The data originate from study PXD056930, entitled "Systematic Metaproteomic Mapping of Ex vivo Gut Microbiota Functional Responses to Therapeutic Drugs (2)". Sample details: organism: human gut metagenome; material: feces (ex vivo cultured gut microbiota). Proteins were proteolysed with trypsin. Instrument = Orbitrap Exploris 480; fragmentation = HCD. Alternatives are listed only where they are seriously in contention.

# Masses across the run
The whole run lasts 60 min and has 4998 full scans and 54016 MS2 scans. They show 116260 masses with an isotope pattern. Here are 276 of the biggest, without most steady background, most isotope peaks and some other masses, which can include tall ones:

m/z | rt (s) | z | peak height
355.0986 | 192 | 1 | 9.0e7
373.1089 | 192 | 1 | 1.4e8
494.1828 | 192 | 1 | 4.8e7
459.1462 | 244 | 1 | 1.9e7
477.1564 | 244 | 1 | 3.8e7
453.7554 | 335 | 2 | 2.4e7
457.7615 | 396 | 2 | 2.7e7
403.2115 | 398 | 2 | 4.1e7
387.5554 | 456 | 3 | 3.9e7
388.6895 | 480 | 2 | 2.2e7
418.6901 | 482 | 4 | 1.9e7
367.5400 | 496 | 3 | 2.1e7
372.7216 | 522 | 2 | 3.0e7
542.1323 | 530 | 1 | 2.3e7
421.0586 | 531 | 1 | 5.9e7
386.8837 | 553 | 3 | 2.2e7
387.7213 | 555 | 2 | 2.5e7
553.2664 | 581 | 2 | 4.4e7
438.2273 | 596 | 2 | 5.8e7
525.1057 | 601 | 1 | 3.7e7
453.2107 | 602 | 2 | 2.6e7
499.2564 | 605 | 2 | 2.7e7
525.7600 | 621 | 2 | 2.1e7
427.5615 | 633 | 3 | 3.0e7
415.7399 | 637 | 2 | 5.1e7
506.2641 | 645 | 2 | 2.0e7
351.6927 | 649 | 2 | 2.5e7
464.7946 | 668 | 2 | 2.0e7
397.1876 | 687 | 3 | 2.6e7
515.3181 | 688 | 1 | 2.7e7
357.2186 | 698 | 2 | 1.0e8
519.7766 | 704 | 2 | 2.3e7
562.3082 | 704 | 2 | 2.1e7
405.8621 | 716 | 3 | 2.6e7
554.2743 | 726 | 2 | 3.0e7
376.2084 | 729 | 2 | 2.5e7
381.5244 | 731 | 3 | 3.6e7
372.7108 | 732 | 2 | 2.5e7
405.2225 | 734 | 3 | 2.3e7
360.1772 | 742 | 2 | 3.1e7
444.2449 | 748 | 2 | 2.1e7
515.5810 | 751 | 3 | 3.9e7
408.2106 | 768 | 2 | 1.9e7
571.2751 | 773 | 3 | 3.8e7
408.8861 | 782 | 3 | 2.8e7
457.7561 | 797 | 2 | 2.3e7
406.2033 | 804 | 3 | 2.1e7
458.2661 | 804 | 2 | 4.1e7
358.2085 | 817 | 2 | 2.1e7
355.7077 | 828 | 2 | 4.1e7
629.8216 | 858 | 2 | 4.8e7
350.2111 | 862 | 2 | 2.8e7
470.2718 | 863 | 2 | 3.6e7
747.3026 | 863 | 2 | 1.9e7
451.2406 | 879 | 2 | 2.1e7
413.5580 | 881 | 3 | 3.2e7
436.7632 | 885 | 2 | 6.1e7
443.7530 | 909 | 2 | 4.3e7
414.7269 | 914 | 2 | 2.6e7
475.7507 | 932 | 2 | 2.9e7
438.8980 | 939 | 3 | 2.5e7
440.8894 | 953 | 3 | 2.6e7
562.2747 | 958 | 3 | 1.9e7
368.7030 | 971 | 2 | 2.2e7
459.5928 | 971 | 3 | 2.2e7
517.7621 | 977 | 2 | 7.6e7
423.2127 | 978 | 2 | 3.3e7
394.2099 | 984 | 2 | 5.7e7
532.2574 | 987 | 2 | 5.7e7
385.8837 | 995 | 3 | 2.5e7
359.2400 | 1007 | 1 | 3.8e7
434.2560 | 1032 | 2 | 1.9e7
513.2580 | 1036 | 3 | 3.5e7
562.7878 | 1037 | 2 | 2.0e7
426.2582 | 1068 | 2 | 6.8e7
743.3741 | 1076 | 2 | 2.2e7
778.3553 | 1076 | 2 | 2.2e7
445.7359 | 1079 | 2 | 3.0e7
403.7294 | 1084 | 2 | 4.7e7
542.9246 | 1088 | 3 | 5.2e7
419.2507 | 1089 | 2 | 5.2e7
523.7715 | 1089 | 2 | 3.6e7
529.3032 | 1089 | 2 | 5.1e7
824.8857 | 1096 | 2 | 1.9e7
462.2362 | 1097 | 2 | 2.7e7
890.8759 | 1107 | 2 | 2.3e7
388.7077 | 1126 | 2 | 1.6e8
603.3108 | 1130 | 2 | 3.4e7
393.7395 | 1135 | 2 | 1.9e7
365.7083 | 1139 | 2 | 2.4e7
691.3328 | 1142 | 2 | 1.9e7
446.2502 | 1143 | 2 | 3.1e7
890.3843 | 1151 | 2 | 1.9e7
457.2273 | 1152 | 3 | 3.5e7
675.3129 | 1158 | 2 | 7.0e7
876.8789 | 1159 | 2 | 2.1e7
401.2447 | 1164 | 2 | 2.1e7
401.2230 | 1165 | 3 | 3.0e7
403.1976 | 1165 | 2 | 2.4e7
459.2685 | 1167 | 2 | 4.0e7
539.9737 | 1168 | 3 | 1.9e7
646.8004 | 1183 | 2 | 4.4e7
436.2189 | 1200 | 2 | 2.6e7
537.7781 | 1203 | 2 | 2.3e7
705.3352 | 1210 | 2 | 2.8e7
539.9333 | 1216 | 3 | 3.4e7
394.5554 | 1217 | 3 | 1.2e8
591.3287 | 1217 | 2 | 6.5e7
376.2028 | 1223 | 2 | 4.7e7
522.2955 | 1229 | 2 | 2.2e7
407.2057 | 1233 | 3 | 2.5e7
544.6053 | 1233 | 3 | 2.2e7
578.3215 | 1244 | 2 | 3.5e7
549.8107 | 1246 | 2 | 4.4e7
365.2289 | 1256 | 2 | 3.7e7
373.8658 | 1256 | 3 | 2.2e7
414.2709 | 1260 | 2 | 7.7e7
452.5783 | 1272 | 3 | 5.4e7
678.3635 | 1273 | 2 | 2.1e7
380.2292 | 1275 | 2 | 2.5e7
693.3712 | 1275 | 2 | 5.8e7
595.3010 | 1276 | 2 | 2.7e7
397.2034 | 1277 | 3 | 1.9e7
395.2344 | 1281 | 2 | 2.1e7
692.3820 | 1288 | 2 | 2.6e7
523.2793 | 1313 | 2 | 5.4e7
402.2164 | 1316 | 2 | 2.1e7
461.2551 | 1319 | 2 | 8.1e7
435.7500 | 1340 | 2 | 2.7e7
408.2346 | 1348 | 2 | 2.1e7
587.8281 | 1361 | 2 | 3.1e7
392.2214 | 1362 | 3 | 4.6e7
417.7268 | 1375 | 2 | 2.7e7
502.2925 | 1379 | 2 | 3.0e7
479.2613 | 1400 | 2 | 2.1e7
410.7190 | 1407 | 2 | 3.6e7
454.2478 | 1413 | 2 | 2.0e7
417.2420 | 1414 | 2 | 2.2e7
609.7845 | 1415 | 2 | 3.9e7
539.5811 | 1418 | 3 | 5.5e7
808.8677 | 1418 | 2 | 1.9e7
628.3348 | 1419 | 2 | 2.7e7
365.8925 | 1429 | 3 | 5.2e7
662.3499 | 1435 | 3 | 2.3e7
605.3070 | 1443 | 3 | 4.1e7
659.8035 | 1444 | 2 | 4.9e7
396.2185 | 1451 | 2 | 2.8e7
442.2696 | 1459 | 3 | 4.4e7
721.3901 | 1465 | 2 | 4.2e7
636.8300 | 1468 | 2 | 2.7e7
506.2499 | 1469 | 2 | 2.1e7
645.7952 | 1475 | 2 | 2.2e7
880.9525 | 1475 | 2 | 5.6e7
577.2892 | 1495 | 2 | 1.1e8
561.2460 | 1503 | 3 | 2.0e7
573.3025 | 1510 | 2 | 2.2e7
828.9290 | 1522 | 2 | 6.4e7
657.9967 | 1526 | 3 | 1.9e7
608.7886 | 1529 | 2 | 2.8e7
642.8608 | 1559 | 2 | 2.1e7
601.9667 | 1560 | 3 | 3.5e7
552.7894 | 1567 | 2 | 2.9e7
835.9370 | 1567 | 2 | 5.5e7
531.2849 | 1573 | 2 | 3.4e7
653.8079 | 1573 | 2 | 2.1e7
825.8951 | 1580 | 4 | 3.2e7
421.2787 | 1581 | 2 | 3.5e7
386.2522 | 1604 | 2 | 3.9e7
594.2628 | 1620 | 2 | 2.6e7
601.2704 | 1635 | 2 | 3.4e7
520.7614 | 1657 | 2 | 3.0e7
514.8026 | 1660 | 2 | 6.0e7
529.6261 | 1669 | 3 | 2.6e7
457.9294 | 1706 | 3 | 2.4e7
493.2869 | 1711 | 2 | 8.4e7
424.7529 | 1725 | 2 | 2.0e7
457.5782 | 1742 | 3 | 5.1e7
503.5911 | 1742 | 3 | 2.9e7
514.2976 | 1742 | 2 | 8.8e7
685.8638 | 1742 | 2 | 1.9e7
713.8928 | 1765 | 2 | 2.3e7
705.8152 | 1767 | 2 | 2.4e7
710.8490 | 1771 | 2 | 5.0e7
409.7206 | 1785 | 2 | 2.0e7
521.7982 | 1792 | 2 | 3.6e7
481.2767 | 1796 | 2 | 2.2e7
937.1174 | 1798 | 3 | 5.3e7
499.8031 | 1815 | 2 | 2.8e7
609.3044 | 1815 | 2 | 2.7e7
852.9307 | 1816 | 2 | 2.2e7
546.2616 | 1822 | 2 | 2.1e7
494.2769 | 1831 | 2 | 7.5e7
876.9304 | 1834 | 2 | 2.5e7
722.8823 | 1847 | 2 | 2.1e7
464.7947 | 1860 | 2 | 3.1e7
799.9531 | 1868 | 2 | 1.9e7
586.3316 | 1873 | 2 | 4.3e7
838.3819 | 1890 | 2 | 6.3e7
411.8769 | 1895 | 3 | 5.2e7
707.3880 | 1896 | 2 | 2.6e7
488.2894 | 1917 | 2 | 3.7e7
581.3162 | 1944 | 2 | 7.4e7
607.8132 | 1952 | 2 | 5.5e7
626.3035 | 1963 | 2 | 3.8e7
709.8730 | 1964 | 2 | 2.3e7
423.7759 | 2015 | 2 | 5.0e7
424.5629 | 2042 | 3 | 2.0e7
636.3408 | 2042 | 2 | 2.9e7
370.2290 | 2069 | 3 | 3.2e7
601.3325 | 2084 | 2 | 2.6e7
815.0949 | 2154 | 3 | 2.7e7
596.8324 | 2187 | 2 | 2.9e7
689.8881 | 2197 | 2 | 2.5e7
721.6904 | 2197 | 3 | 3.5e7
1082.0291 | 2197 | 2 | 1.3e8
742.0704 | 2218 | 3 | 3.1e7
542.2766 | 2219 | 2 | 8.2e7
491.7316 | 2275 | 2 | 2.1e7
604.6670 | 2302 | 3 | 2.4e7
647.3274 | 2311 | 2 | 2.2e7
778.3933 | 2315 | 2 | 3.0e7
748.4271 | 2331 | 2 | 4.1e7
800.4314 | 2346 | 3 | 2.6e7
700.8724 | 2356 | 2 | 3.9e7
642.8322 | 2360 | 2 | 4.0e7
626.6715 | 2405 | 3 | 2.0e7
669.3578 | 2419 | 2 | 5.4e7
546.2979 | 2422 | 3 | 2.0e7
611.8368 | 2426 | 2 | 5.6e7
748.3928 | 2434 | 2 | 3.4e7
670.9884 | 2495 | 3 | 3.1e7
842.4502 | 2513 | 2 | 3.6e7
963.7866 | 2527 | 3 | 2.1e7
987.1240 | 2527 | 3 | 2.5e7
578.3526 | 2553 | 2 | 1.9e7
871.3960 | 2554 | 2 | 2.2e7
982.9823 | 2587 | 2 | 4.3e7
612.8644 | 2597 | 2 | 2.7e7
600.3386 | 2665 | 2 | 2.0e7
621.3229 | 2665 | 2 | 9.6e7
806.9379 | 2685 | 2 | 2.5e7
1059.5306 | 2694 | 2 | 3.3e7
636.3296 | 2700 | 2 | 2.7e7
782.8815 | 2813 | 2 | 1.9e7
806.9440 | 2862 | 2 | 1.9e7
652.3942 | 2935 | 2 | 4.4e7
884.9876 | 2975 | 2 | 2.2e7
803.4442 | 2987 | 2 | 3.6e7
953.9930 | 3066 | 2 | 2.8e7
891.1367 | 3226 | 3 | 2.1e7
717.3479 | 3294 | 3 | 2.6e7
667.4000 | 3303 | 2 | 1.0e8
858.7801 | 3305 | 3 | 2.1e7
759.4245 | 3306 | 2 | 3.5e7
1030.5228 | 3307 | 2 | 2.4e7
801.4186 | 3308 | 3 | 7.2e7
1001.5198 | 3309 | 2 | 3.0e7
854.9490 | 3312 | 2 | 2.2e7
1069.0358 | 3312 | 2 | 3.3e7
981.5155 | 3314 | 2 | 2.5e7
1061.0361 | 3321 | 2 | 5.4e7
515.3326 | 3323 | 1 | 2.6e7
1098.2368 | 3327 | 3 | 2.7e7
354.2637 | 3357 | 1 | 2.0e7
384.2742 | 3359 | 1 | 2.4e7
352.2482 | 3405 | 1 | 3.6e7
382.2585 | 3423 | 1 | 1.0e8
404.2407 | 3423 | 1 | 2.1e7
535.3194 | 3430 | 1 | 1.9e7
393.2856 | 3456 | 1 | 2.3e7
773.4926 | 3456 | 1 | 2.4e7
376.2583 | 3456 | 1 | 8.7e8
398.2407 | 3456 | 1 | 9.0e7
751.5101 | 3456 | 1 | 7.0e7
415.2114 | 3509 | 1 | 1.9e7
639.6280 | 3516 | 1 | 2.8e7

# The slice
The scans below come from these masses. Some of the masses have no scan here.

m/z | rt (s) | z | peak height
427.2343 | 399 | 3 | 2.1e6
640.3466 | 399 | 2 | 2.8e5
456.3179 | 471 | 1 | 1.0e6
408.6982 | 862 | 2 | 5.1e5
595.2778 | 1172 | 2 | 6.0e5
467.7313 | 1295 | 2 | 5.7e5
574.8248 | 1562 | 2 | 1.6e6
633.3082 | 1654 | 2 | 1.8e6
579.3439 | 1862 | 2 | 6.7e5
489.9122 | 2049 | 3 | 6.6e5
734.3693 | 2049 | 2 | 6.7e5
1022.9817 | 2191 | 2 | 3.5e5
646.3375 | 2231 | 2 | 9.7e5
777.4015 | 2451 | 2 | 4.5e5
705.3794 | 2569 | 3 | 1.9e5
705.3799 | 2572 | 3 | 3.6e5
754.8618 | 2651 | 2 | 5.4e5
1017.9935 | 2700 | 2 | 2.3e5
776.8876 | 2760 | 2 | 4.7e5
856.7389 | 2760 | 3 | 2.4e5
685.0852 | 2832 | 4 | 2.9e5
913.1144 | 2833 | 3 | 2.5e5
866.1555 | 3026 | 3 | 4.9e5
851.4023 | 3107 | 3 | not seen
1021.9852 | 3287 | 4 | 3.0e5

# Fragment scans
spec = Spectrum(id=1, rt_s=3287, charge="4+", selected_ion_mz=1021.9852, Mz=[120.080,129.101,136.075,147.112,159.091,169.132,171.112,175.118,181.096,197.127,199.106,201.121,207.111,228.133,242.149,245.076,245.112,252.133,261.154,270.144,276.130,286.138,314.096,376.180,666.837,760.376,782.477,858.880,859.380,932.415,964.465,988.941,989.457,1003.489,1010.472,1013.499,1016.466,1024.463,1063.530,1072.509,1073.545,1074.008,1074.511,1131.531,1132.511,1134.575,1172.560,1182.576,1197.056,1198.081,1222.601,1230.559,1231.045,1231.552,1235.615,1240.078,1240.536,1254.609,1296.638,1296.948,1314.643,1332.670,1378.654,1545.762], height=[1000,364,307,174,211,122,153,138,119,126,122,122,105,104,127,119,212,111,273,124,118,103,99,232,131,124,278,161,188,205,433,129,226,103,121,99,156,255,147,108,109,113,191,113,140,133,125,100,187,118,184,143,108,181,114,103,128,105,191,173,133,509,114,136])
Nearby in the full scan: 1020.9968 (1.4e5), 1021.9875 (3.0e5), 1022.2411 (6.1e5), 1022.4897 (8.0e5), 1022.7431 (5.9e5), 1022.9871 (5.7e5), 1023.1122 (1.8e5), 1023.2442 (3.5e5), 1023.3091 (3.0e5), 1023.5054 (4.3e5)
Possible identities:
1) AADNKKPVNSWTC[+57.0215]EDFLAVDESFQPTAVGFAEALN[+0.9840]NK, 80%
2) AADNKKPVNSWTC[+57.0215]EDFLAVDESFQPTAVGFAEALNN[+0.9840]K, 10%
These differ only in where the modification sits.
Marked peaks, assuming the first:
F immonium	120.080
y1-H2O	129.101
y1	147.112
W immonium	159.091
int PV-CO	169.132
int AV	171.112
int PT-H2O	181.096
int PV	197.127
int PT	199.106
int AVG	228.133
int ED	245.076
int PTA-H2O	252.133
y2	261.154
int PTA	270.144
int FQ	276.130
int AVD	286.138
y3	376.180
y13 2+	666.837
y7	760.376
b15 2+	858.880
b15 2+ M+1	859.380
b16 2+	932.415
y9	964.465
y19-H2O 2+	1010.472
b18 2+	1024.463
y10	1063.530
b19 2+	1074.008
b19 2+ M+1	1074.511
b20 2+	1131.531
y11	1134.575
b22-H2O 2+	1230.559
b22-NH3 2+	1231.045
b22-NH3 2+ M+1	1231.552
y12	1235.615
y13-H2O	1314.643
y13	1332.670

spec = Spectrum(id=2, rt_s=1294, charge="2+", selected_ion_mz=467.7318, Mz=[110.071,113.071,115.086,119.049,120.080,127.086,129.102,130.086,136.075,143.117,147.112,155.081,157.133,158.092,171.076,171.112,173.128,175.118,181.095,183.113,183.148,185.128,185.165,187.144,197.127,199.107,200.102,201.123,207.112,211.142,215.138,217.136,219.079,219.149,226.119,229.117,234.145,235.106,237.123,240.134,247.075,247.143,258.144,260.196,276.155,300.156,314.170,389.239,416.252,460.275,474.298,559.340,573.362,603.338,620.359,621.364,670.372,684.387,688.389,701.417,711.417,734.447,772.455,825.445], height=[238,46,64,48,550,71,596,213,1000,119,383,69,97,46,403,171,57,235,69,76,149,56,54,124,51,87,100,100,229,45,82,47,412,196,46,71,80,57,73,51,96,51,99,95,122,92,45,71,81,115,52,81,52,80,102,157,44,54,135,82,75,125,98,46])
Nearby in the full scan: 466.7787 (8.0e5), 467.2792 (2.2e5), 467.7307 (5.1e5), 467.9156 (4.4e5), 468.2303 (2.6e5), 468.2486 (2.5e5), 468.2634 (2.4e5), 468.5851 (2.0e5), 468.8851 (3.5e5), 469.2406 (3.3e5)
Possible identities:
1) DMEVAIEK, 95%
Marked peaks:
y1-H2O	129.102
y1-NH3	130.086
y1	147.112
a2	219.079
b2	247.075
y2-H2O	258.144
y2	276.155
int EVA	300.156
int AIE	314.170
y3	389.239
y4	460.275
y5	559.340
y6-H2O	670.372
y6	688.389

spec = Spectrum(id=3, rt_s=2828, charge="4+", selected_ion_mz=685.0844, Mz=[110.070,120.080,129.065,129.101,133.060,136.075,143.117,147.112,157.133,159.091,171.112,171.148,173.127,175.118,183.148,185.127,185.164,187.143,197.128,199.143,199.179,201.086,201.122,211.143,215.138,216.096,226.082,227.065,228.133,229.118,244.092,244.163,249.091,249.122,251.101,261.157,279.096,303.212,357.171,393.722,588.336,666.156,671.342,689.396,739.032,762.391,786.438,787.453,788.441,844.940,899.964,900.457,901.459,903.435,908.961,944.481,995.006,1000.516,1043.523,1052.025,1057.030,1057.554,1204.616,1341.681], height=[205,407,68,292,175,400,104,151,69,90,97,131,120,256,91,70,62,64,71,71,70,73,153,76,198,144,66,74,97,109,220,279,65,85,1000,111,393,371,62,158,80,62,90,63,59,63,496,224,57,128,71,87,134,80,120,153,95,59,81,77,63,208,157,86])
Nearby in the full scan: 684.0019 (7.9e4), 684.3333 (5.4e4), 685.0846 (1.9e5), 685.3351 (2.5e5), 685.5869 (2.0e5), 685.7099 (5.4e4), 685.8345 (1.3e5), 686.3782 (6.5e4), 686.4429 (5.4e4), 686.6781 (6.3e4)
Possible identities:
1) DYIDQNTAQSFLHFGVDPTGLDKR, 99%
Marked peaks:
H immonium	110.070
F immonium	120.080
Y immonium	136.075
int GL-CO	143.117
int GL	171.112
y1	175.118
int ID-CO	201.122
int NT	216.096
int ID	229.118
int DQ	244.092
a2	251.101
int FL	261.157
b2	279.096
y2	303.212
int IDQ	357.171
y7 2+	393.722
y5	588.336
y12 2+	671.342
y6	689.396
y7	786.438
y15 2+	844.940
y16-H2O 2+	899.964
y16-NH3 2+	900.457
y8	901.459
y16 2+	908.961
y17 2+	944.481
y18 2+	995.006
y19-NH3 2+	1043.523
y19 2+	1052.025
y10	1057.554
y11	1204.616
y12	1341.681

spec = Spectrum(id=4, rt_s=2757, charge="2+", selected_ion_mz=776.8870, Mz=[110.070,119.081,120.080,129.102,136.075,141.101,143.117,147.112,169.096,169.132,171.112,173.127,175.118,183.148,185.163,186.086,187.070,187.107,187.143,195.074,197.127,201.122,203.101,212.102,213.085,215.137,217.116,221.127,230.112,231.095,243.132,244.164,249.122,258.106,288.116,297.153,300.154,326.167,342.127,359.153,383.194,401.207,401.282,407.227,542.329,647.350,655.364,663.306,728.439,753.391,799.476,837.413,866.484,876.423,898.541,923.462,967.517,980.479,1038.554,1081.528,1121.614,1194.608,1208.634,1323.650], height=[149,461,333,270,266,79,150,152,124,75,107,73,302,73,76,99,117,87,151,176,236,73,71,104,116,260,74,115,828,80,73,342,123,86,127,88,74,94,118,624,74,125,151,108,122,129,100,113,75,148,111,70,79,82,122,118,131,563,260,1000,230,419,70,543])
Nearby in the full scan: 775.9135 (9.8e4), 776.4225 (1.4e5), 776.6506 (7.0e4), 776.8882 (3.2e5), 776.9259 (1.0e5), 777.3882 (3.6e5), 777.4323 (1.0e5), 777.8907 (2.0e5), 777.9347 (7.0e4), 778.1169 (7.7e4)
Possible identities:
1) TQEITGFEMDLIR, 99%
Marked peaks:
F immonium	120.080
y1	175.118
b2-H2O	212.102
b2-NH3	213.085
b2	230.112
int EI	243.132
int QE	258.106
b3-NH3	342.127
b3	359.153
y3	401.282
y5	647.350
y7	923.462
y8	980.479
y9	1081.528
y10	1194.608
y11	1323.650
Looks chimeric with: LTEGIATLGAAFYPK (2+), giving y1 147.112, b2 215.137, y2 244.164, y3 407.227, y7 753.391, y9 967.517, y10 1038.554

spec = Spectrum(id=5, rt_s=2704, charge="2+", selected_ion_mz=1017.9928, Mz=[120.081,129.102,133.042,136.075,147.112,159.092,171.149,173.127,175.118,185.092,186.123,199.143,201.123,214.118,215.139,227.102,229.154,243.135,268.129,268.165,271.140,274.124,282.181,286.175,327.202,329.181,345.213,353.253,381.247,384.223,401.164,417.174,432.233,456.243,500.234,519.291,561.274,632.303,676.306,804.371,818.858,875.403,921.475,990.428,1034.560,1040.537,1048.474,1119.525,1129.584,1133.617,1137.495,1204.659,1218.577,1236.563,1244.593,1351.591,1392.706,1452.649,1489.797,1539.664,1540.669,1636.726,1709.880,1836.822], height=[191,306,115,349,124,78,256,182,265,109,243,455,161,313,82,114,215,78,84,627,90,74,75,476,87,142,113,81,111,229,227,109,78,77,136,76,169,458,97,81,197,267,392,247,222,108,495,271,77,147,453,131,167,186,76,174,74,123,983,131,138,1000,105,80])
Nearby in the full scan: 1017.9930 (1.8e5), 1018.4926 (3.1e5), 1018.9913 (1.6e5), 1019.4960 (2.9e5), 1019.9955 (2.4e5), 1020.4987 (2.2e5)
Possible identities:
1) VVSLPSTDVFDAQDEAWR, 99%
Marked peaks:
F immonium	120.081
W immonium	159.092
a2	171.149
int SL-CO	173.127
y1	175.118
int PS	185.092
b2	199.143
int SL	201.123
b3-H2O	268.165
b3	286.175
b4-H2O	381.247
int PSTD	401.164
y3	432.233
int PSTDV	500.234
y4	561.274
y5	676.306
y6	804.371
y14 2+	818.858
y7	875.403
y8	990.428
y9	1137.495
y10-H2O	1218.577
y10	1236.563
y11	1351.591
y12	1452.649
y13	1539.664
y13 M+1	1540.669
y14	1636.726
y16	1836.822
Looks chimeric with: NVLGYPSTAVLPYSQALSR (2+), giving b2 214.118, b3 327.202, b4 384.223, y8 921.475, y9 1034.560, y14 1489.797, y16 1709.880

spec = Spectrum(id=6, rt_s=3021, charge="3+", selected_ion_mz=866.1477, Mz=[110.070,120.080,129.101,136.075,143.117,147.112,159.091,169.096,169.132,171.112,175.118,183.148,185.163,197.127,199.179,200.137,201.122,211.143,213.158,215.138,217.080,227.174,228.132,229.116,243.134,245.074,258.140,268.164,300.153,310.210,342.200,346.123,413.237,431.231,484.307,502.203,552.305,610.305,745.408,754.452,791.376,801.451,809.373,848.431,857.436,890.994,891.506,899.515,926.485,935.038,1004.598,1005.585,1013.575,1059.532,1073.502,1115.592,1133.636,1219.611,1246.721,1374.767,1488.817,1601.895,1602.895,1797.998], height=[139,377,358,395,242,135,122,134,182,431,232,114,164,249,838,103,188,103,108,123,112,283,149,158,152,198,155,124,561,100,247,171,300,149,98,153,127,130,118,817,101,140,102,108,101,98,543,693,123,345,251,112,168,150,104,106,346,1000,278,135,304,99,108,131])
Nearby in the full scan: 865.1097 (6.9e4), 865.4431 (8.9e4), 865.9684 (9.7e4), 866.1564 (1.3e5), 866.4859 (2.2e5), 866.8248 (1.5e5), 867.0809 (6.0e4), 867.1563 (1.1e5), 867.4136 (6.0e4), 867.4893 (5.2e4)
Possible identities:
1) LIDETGVAPVINQIELHPLLQQR, 90%
Marked peaks:
H immonium	110.070
int VA-CO	143.117
int AP	169.096
int PV-CO	169.132
int VA	171.112
y1	175.118
int PL-CO	183.148
int VI-CO	185.163
int PV	197.127
a2	199.179
int IN-CO	200.137
int ID-CO	201.122
int PL	211.143
int VI	213.158
int IE-CO	215.138
int DE-CO	217.080
b2	227.174
int IN	228.132
int ID	229.116
int IE	243.134
int DE	245.074
int VAP	268.164
int PVI	310.210
b3	342.200
int DET	346.123
y3	431.231
y6	754.452
y13 2+	801.451
y15-NH3 2+	890.994
y7	891.506
y15 2+	899.515
y16 2+	935.038
y8	1004.598
y9	1133.636
y10	1246.721
y11	1374.767
y12	1488.817
y13	1601.895
y13 M+1	1602.895
y15	1797.998

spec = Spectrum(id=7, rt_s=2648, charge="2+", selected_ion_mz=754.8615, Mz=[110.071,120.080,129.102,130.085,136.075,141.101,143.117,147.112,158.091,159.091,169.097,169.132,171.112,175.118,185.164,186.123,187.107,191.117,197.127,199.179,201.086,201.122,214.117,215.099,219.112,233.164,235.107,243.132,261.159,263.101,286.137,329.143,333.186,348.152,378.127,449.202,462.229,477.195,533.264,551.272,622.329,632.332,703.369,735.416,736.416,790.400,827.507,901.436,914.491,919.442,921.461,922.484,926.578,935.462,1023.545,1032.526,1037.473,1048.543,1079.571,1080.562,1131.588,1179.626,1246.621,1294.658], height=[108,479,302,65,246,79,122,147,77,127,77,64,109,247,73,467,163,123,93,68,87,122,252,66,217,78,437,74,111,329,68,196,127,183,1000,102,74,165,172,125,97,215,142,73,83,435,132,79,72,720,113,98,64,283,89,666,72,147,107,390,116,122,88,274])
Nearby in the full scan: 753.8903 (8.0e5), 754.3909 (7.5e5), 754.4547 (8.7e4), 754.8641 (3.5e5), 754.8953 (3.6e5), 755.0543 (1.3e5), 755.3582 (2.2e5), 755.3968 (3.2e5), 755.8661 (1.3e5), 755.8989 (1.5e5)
Possible identities:
1) DFDVIESAVAESAR, 99%
Marked peaks:
F immonium	120.080
int AV-CO	143.117
y1-NH3	158.091
int AV	171.112
y1	175.118
int AE	201.086
a2	235.107
int IE	243.132
b2	263.101
y3	333.186
b3	378.127
a4	449.202
y4	462.229
b4	477.195
y5	533.264
y6	632.332
y7	703.369
y8	790.400
y9-H2O	901.436
y9	919.442
y10	1032.526
y11	1131.588
y12	1246.621

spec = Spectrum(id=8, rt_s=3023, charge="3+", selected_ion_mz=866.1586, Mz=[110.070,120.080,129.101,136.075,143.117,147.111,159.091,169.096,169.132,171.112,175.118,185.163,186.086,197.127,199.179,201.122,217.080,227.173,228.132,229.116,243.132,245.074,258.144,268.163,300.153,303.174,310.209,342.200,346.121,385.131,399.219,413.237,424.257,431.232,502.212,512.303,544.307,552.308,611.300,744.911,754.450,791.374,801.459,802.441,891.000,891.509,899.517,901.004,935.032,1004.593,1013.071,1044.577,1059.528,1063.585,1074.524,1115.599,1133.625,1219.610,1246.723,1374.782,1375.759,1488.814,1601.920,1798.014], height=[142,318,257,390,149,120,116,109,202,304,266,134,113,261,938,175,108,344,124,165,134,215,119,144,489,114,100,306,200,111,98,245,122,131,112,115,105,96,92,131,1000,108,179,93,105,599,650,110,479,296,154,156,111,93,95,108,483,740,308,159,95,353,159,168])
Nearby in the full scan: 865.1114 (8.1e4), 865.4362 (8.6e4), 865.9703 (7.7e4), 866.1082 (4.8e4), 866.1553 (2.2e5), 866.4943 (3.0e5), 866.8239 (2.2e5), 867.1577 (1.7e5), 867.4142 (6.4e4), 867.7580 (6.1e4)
The same precursor as scan 6 and at about the same time. Recurring here: that scan's y10, y11, y12, y13, y13 2+, y15, y15 2+ and y16 2+.
Possible identities:
1) LIDETGVAPVINQIELHPLLQQR, 90%
Marked peaks:
H immonium	110.070
int VA-CO	143.117
int AP	169.096
int PV-CO	169.132
int VA	171.112
y1	175.118
int PV	197.127
a2	199.179
int ID-CO	201.122
int DE-CO	217.080
b2	227.173
int IN	228.132
int ID	229.116
int IE	243.132
int DE	245.074
int TGV	258.144
int VAP	268.163
y2	303.174
int PVI	310.209
b3	342.200
int DET	346.121
y3	431.232
int PVINQ	552.308
b6-H2O	611.300
y12 2+	744.911
y6	754.450
y13 2+	801.459
y15-NH3 2+	891.000
y7	891.509
y15 2+	899.517
y16 2+	935.032
y8	1004.593
y18 2+	1013.071
y19 2+	1063.585
y9	1133.625
y10	1246.723
y11	1374.782
y12	1488.814
y13	1601.920
y15	1798.014

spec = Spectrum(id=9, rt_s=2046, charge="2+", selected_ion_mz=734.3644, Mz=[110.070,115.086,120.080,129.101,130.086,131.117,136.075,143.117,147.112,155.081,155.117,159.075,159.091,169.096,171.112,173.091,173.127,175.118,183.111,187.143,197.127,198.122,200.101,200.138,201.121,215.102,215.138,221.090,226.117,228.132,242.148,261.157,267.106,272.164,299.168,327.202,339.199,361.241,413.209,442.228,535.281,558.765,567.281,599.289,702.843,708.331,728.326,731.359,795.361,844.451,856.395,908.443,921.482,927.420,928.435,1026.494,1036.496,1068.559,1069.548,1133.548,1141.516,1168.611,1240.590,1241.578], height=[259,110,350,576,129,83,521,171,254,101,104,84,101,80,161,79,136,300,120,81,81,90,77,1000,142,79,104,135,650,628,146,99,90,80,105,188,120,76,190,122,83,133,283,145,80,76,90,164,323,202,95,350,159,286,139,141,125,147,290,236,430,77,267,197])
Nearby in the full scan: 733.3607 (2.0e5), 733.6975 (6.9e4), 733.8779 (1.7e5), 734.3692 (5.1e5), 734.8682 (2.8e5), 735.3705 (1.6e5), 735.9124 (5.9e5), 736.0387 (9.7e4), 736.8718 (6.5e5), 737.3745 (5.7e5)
Possible identities:
1) NLVDVAQEWHEK, 99%
Marked peaks:
H immonium	110.070
y1-H2O	129.101
y1-NH3	130.086
y1	147.112
W immonium	159.091
a2	200.138
b2	228.132
int VAQ	299.168
b3	327.202
y3	413.209
b4	442.228
y4	599.289
y5	728.326
y6	856.395
y7	927.420
y8	1026.494
y9	1141.516
y10	1240.590

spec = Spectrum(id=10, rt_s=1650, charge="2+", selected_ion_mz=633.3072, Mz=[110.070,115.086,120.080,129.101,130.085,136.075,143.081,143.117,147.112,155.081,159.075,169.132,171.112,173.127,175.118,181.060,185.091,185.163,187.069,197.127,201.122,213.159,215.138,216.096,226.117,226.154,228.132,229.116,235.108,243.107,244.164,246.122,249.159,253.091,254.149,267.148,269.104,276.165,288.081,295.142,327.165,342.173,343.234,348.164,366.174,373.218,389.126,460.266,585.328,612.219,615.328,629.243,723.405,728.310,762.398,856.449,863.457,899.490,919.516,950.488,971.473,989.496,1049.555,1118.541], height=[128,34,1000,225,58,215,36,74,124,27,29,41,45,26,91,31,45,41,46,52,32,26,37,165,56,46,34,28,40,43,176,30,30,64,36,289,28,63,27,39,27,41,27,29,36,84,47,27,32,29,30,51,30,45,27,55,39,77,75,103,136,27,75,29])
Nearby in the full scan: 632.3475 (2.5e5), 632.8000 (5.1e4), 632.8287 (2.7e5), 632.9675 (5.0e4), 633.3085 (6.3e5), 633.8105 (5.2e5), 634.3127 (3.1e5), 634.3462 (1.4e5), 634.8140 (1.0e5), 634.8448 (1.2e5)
Possible identities:
1) FFDGDVNQVPK, 90%
Marked peaks:
F immonium	120.080
y1-H2O	129.101
y1-NH3	130.085
y1	147.112
int VP-CO	169.132
int VP	197.127
y2-H2O	226.154
int QV	228.132
int NQ	243.107
y2	244.164
a2	267.148
int DGD	288.081
b2	295.142
int VNQ	342.173
y3	343.234
y5	585.328
y8	856.449
y9	971.473
y10	1118.541

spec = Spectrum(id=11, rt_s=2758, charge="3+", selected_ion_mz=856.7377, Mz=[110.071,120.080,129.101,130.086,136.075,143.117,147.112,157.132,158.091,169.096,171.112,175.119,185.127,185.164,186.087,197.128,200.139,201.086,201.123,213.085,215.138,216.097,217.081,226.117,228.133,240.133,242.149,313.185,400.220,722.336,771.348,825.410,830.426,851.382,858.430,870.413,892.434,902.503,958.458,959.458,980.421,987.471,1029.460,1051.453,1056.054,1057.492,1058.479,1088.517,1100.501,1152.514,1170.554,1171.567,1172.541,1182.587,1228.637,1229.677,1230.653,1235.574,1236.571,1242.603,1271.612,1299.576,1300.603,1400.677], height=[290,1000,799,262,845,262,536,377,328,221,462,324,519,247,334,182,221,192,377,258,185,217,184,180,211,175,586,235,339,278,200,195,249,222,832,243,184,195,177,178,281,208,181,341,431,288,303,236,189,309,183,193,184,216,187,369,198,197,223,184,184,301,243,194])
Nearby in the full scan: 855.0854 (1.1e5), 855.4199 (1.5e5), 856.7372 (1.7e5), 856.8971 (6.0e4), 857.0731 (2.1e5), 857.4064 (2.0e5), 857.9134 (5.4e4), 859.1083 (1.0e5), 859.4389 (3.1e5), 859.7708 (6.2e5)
Possible identities:
1) GLAASPGSAC[+57.0215]GQIVFTAEEAEEM[+15.9949]VK, 99%
Marked peaks:
F immonium	120.080
y1-H2O	129.101
y1-NH3	130.086
a2	143.117
y1	147.112
b2	171.112
int GSA	216.097
b3	242.149
b4	313.185
b5	400.220
y6	722.336
y7	851.382
y8	980.421
y9	1051.453
b12	1057.492
y10	1152.514
b13	1170.554
b13 M+1	1171.567
y11-CH4SO	1235.574
y11-CH4SO M+1	1236.571
y11	1299.576

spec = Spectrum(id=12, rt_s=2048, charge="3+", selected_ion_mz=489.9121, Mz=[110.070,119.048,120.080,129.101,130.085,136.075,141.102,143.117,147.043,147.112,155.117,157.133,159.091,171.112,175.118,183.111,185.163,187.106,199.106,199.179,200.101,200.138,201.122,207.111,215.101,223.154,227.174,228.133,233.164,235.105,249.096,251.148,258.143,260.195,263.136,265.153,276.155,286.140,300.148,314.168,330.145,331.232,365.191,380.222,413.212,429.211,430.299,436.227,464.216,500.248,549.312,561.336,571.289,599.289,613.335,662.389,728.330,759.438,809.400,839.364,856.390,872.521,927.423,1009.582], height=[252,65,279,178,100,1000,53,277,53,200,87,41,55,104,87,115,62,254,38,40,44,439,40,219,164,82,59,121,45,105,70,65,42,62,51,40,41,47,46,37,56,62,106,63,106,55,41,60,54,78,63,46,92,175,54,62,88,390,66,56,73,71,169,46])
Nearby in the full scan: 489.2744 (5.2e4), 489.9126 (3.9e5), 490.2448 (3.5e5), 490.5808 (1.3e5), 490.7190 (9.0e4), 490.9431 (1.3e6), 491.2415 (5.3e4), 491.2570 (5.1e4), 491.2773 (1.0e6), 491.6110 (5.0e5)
The same neutral mass as scan 9, at another charge and at about the same time. Shared peaks include that scan's b2, y1, y3, y4, y5, y6 and y7.
Possible identities:
1) NLVDVAQEWHEK, 99%
Marked peaks:
H immonium	110.070
y1-H2O	129.101
y1-NH3	130.085
y1	147.112
W immonium	159.091
a2	200.138
y3 2+	207.111
b2	228.133
y2-H2O	258.143
y2	276.155
int DVA	286.140
y4 2+	300.148
int VDV	314.168
y3	413.212
y7 2+	464.216
y4	599.289
y5	728.330
y6-NH3	839.364
y6	856.390
y7	927.423

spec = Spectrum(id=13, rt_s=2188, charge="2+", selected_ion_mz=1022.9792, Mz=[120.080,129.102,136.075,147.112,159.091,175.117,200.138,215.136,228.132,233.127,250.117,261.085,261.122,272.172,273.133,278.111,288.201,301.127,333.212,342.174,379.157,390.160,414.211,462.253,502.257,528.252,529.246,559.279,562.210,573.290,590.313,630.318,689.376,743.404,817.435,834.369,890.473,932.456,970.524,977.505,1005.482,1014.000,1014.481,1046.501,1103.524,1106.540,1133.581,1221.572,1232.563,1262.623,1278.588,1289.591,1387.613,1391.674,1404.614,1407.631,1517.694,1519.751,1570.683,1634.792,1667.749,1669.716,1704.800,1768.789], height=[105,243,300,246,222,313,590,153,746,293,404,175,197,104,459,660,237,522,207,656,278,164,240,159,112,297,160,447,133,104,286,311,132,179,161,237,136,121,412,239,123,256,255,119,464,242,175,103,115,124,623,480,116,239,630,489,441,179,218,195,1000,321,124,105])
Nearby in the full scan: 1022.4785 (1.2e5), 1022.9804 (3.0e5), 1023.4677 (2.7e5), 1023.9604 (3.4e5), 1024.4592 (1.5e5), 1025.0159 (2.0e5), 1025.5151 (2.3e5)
Possible identities:
1) NINWLDGEGNDQVQESVK, 99%
Marked peaks:
y1-H2O	129.102
y1	147.112
W immonium	159.091
a2	200.138
b2	228.132
y3	333.212
b3	342.174
int INW	414.211
y4	462.253
b4	528.252
y5	590.313
y6	689.376
y7	817.435
y8	932.456
y9	1046.501
y10	1103.524
y11	1232.563
y12	1289.591
y13	1404.614
y14	1517.694

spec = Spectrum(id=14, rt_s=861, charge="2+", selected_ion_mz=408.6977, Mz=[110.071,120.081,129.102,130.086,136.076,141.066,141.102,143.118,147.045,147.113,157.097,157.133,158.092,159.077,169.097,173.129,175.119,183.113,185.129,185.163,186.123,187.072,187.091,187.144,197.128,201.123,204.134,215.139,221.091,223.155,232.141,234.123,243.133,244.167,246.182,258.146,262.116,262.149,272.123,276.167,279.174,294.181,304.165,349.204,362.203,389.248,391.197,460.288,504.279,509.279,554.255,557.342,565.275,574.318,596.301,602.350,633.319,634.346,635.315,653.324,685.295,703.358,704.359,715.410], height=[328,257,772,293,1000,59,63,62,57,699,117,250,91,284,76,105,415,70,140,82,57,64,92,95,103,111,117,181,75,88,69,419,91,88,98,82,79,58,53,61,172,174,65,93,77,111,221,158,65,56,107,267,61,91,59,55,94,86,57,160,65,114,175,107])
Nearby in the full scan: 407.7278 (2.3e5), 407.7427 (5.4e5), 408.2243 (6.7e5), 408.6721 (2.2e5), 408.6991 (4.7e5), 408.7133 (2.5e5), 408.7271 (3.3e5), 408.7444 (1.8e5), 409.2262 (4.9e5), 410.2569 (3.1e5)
Possible identities:
1) YGSFGTGK, 99%
Marked peaks:
F immonium	120.081
y1-H2O	129.102
y1-NH3	130.086
Y immonium	136.076
y1	147.113
y2-H2O	186.123
y2	204.134
b2	221.091
y4	362.203
y6	596.301
y7-H2O	635.315
y7	653.324

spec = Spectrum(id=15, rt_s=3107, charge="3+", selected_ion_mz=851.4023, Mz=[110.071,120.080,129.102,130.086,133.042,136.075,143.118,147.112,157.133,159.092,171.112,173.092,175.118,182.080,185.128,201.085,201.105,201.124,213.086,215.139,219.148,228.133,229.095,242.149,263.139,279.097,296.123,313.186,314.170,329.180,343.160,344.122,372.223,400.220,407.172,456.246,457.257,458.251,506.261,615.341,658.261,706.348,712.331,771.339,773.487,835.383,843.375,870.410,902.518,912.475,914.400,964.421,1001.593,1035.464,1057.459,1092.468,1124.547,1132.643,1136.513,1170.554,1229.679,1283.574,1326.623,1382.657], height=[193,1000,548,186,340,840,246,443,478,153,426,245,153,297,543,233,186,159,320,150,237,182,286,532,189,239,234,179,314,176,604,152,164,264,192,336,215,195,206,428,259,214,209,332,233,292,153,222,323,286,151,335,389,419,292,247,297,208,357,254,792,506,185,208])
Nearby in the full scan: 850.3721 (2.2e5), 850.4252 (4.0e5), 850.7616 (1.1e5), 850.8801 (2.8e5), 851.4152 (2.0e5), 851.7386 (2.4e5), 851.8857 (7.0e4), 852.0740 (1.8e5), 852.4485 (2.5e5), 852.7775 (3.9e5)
Against scan 11, the neutral mass is about 16.01 Da lighter. Shared peaks include scan 11's b2, b3, b4, b5, b13 and y1. Shifted by that mass: that scan's y7 to 835.383, y8 to 964.421, y9 to 1035.464, y10 to 1136.513, y11 to 1283.574.
Possible identities:
1) GLAASPGSAC[+57.0215]GQIVFTAEEAEEMVK, 99%
Marked peaks:
F immonium	120.080
y1-H2O	129.102
y1-NH3	130.086
C(cam) immonium	133.042
a2	143.118
y1	147.112
b2	171.112
b3	242.149
b4	313.186
a5	372.223
b5	400.220
y4	506.261
y6	706.348
y7	835.383
y8	964.421
y9	1035.464
b12	1057.459
y10	1136.513
b13	1170.554
y11	1283.574
y12	1382.657

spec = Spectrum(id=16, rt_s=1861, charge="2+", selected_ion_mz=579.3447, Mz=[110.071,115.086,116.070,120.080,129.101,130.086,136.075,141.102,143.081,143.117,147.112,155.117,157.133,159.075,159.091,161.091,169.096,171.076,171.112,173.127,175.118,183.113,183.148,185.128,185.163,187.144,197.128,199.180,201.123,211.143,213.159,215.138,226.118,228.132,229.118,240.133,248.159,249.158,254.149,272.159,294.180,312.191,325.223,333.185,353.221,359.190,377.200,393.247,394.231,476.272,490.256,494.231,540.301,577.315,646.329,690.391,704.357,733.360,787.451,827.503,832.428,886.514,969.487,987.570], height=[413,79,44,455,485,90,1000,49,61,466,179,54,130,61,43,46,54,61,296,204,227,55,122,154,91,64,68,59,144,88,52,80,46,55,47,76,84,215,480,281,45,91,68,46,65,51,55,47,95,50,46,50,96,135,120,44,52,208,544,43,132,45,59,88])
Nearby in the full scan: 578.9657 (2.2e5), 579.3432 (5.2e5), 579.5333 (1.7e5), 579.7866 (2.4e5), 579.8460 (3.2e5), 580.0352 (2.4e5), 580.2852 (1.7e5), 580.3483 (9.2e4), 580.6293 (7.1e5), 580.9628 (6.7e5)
Possible identities:
1) GITVPITVETK, 99%
Marked peaks:
y1-H2O	129.101
y1-NH3	130.086
a2	143.117
y1	147.112
b2	171.112
y2	248.159
b3-H2O	254.149
b3	272.159
int PIT-H2O	294.180
int PIT	312.191
b4-H2O	353.221
y3-H2O	359.190
y3	377.200
y7 2+	394.231
y4	476.272
int PITVE	540.301
y5	577.315
y7	787.451
y8	886.514
y9	987.570

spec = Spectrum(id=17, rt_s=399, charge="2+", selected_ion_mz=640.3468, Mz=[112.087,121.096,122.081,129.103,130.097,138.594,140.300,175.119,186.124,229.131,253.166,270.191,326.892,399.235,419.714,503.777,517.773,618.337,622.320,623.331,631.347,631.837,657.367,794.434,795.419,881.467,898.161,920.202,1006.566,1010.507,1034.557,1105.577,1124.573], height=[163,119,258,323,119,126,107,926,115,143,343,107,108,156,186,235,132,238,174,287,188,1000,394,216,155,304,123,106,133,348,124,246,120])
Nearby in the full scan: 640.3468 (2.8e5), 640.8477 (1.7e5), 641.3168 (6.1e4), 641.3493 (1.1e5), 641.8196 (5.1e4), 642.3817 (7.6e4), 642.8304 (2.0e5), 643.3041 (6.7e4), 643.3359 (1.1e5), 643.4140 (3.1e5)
Possible identities:
1) LRESHGTGPVAR, 99%
Marked peaks:
R-NH3 immonium	112.087
y1	175.119
y2-NH3	229.131
b2-NH3	253.166
b2	270.191
b3	399.235
b8 2+	419.714
b10 2+	517.773
b5	623.331
p-H2O 2+	631.347
p-NH3 2+	631.837
y7	657.367
y8	794.434
y9	881.467
y10	1010.507
b10	1034.557
b11	1105.577

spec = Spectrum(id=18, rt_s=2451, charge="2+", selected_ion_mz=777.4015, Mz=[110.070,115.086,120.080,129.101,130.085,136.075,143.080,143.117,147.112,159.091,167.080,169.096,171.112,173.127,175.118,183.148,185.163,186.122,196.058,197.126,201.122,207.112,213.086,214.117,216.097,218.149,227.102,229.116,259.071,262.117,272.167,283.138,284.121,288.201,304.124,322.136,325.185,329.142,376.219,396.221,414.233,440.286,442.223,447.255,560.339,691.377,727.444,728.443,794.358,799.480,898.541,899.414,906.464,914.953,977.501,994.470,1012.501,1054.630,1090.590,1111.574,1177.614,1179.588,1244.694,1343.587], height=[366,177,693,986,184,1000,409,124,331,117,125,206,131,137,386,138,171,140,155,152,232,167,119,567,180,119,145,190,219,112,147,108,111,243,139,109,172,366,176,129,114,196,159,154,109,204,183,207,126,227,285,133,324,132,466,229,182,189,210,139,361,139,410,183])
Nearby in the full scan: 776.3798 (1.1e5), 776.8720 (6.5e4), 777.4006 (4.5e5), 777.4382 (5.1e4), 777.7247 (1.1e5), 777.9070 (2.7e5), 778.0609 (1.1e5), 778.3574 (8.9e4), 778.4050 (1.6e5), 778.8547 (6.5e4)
Possible identities:
1) AAAYSLASQMLAGTAK, 99%
Marked peaks:
a2	115.086
y1-H2O	129.101
y1-NH3	130.085
Y immonium	136.075
b2	143.080
y1	147.112
a3	186.122
y2-NH3	201.122
b3	214.117
y2	218.149
int AYS	322.136
y4	376.219
y5	447.255
y6	560.339
y7	691.377
y9	906.464
y10	977.501
b10	994.470
y11	1090.590
y12	1177.614

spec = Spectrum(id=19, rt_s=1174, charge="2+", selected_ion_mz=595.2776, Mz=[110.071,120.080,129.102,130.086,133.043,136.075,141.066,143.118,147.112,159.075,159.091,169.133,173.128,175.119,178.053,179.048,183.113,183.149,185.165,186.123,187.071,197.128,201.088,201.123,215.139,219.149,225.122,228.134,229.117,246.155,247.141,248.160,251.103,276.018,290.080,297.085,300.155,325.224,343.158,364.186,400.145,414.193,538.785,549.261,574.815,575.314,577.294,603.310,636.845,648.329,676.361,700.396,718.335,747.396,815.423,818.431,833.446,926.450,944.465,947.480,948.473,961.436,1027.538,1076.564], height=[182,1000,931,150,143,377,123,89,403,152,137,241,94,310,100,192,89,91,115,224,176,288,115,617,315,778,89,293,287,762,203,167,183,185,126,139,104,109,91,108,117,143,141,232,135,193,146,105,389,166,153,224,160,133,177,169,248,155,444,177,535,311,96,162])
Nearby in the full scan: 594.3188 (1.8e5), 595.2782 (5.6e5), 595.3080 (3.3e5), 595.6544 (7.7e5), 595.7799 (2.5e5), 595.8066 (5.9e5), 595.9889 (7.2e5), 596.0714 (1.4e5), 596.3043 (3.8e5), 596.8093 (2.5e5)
Possible identities: no confident match

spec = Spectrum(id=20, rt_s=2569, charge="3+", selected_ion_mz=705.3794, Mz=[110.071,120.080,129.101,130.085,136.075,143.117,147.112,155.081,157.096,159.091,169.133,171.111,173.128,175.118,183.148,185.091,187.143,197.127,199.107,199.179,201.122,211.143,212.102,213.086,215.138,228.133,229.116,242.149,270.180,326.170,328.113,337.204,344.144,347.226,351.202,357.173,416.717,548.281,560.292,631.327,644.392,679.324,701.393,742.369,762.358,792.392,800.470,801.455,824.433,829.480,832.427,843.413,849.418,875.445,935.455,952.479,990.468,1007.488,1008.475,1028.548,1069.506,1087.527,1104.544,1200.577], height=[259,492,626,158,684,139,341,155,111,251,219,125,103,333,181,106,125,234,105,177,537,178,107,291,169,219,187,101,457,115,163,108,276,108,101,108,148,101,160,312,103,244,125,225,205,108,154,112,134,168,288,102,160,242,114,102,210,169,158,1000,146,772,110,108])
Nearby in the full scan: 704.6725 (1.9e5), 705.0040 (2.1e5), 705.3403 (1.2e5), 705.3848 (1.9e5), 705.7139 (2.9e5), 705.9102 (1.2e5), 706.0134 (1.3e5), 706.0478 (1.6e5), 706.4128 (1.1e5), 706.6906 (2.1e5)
Possible identities:
1) VYKNPVVVQPDLMAGWAAR, 99%
Marked peaks:
Y immonium	136.075
W immonium	159.091
y1	175.118
int PDL	326.170
b6 2+	351.202
y5	560.292
y6	631.327
b6	701.393
y7	762.358
b7	800.470
y8	875.445
y9	990.468
y10-H2O	1069.506
y10	1087.527

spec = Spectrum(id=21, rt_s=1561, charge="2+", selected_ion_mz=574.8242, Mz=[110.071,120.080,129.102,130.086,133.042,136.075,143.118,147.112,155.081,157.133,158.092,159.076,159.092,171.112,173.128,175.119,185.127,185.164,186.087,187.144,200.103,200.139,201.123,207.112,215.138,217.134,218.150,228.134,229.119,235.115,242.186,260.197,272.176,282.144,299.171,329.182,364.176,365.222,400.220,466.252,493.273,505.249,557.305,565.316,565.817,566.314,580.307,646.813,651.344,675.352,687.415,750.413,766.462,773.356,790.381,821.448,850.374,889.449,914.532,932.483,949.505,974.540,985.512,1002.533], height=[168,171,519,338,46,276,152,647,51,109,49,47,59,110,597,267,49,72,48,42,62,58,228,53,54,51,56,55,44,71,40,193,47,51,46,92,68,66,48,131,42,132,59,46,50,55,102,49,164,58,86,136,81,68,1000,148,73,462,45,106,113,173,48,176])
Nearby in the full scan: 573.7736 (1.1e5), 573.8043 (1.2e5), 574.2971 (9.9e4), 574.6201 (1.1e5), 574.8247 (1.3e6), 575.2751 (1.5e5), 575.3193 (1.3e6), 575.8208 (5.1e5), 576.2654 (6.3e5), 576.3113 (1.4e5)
Possible identities:
1) RYANIGDVIK, 90%
Marked peaks:
y1-H2O	129.102
y1-NH3	130.086
Y immonium	136.075
int IG-CO	143.118
y1	147.112
int AN-CO	158.092
int IG	171.112
int AN	186.087
int NI-CO	200.139
int NI	228.134
y2-H2O	242.186
y2	260.197
int ANI	299.171
b4	505.249
p-H2O 2+	565.817
p-NH3 2+	566.314
b6	675.352
b7-NH3	773.356
b7	790.381
b8	889.449
a9	974.540
b9-NH3	985.512
b9	1002.533

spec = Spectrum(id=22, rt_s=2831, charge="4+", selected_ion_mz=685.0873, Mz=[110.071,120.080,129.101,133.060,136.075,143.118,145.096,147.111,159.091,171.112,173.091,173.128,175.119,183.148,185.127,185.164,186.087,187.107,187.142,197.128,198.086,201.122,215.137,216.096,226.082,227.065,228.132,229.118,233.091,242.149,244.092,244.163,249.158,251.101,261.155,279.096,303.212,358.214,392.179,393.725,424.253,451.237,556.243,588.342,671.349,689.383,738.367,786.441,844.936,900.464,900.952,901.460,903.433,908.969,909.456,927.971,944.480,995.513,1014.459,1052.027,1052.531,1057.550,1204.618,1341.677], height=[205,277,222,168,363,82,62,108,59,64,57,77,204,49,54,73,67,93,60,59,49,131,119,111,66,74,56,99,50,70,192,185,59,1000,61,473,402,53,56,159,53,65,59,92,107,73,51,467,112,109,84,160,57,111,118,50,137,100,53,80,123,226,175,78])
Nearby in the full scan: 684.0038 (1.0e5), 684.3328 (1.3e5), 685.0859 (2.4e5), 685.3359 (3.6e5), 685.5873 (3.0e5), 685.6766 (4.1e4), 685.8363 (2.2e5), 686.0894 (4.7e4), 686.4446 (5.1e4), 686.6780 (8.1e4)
Same precursor as scan 3 and at about the same time. The peaks in common include that scan's y10, y11, y12, y12 2+, y15 2+, y16 2+, y17 2+ and y19 2+.
Possible identities:
1) DYIDQNTAQSFLHFGVDPTGLDKR, 99%
Marked peaks:
H immonium	110.071
F immonium	120.080
Y immonium	136.075
int GL-CO	143.118
int TA-CO	145.096
int GL	171.112
int TA	173.091
y1	175.119
int NT-H2O	198.086
int ID-CO	201.122
int NT	216.096
int ID	229.118
int DQ	244.092
a2	251.101
b2	279.096
y2	303.212
b3	392.179
y7 2+	393.725
y8 2+	451.237
y5	588.342
y12 2+	671.349
y6	689.383
y7	786.441
y15 2+	844.936
y16-NH3 2+	900.464
y8	901.460
y16 2+	908.969
y17 2+	944.480
y19 2+	1052.027
y19 2+ M+1	1052.531
y10	1057.550
y11	1204.618
y12	1341.677

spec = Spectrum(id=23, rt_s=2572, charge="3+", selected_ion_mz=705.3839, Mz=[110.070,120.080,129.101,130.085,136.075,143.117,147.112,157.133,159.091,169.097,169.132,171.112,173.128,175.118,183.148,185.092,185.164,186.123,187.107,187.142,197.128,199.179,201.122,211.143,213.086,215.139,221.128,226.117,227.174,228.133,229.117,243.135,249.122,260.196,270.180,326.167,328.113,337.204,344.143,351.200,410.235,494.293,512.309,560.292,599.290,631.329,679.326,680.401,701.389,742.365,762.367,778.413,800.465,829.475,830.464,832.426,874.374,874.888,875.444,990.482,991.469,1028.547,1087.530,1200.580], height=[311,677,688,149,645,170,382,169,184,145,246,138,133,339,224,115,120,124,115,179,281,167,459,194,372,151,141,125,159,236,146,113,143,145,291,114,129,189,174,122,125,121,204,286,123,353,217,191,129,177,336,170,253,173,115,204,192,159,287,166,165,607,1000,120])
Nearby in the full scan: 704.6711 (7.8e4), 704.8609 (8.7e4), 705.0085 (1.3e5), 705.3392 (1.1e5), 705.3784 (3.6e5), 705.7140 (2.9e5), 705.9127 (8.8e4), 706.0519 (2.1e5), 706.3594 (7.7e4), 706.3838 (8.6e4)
The same precursor as scan 20 and at about the same time. Shared peaks include that scan's b7, y1, y5, y6, y7, y8, y9 and y10.
Possible identities:
1) VYKNPVVVQPDLMAGWAAR, 90%
Marked peaks:
Y immonium	136.075
W immonium	159.091
y1	175.118
int PDL	326.167
b6 2+	351.200
int NPVV	410.235
y5	560.292
y11-H2O 2+	599.290
y6	631.329
b6	701.389
y7	762.367
b7	800.465
y8	875.444
y9	990.482
y10	1087.530

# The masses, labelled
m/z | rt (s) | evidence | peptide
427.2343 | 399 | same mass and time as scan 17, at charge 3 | LRESHGTGPVAR
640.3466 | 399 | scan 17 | LRESHGTGPVAR
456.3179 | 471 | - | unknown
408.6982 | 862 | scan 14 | YGSFGTGK
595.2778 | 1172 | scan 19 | unknown
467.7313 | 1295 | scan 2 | DMEVAIEK
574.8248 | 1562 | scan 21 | RYANIGDVIK
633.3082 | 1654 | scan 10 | FFDGDVNQVPK
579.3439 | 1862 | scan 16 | GITVPITVETK
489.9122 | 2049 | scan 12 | NLVDVAQEWHEK
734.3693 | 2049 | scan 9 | NLVDVAQEWHEK
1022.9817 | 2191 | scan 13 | NINWLDGEGNDQVQESVK
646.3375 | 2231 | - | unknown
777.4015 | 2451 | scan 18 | AAAYSLASQMLAGTAK
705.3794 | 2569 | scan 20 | VYKNPVVVQPDLMAGWAAR
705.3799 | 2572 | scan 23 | VYKNPVVVQPDLMAGWAAR
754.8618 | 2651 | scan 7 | DFDVIESAVAESAR
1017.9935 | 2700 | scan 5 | VVSLPSTDVFDAQDEAWR
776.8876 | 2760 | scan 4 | TQEITGFEMDLIR
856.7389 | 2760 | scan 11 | GLAASPGSAC[+57.0215]GQIVFTAEEAEEM[+15.9949]VK
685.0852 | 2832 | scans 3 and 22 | DYIDQNTAQSFLHFGVDPTGLDKR
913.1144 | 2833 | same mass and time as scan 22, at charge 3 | DYIDQNTAQSFLHFGVDPTGLDKR
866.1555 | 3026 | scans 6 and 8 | LIDETGVAPVINQIELHPLLQQR
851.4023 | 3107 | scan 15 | GLAASPGSAC[+57.0215]GQIVFTAEEAEEMVK
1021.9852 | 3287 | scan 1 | AADNKKPVNSWTC[+57.0215]EDFLAVDESFQPTAVGFAEALN[+0.9840]NK (site uncertain)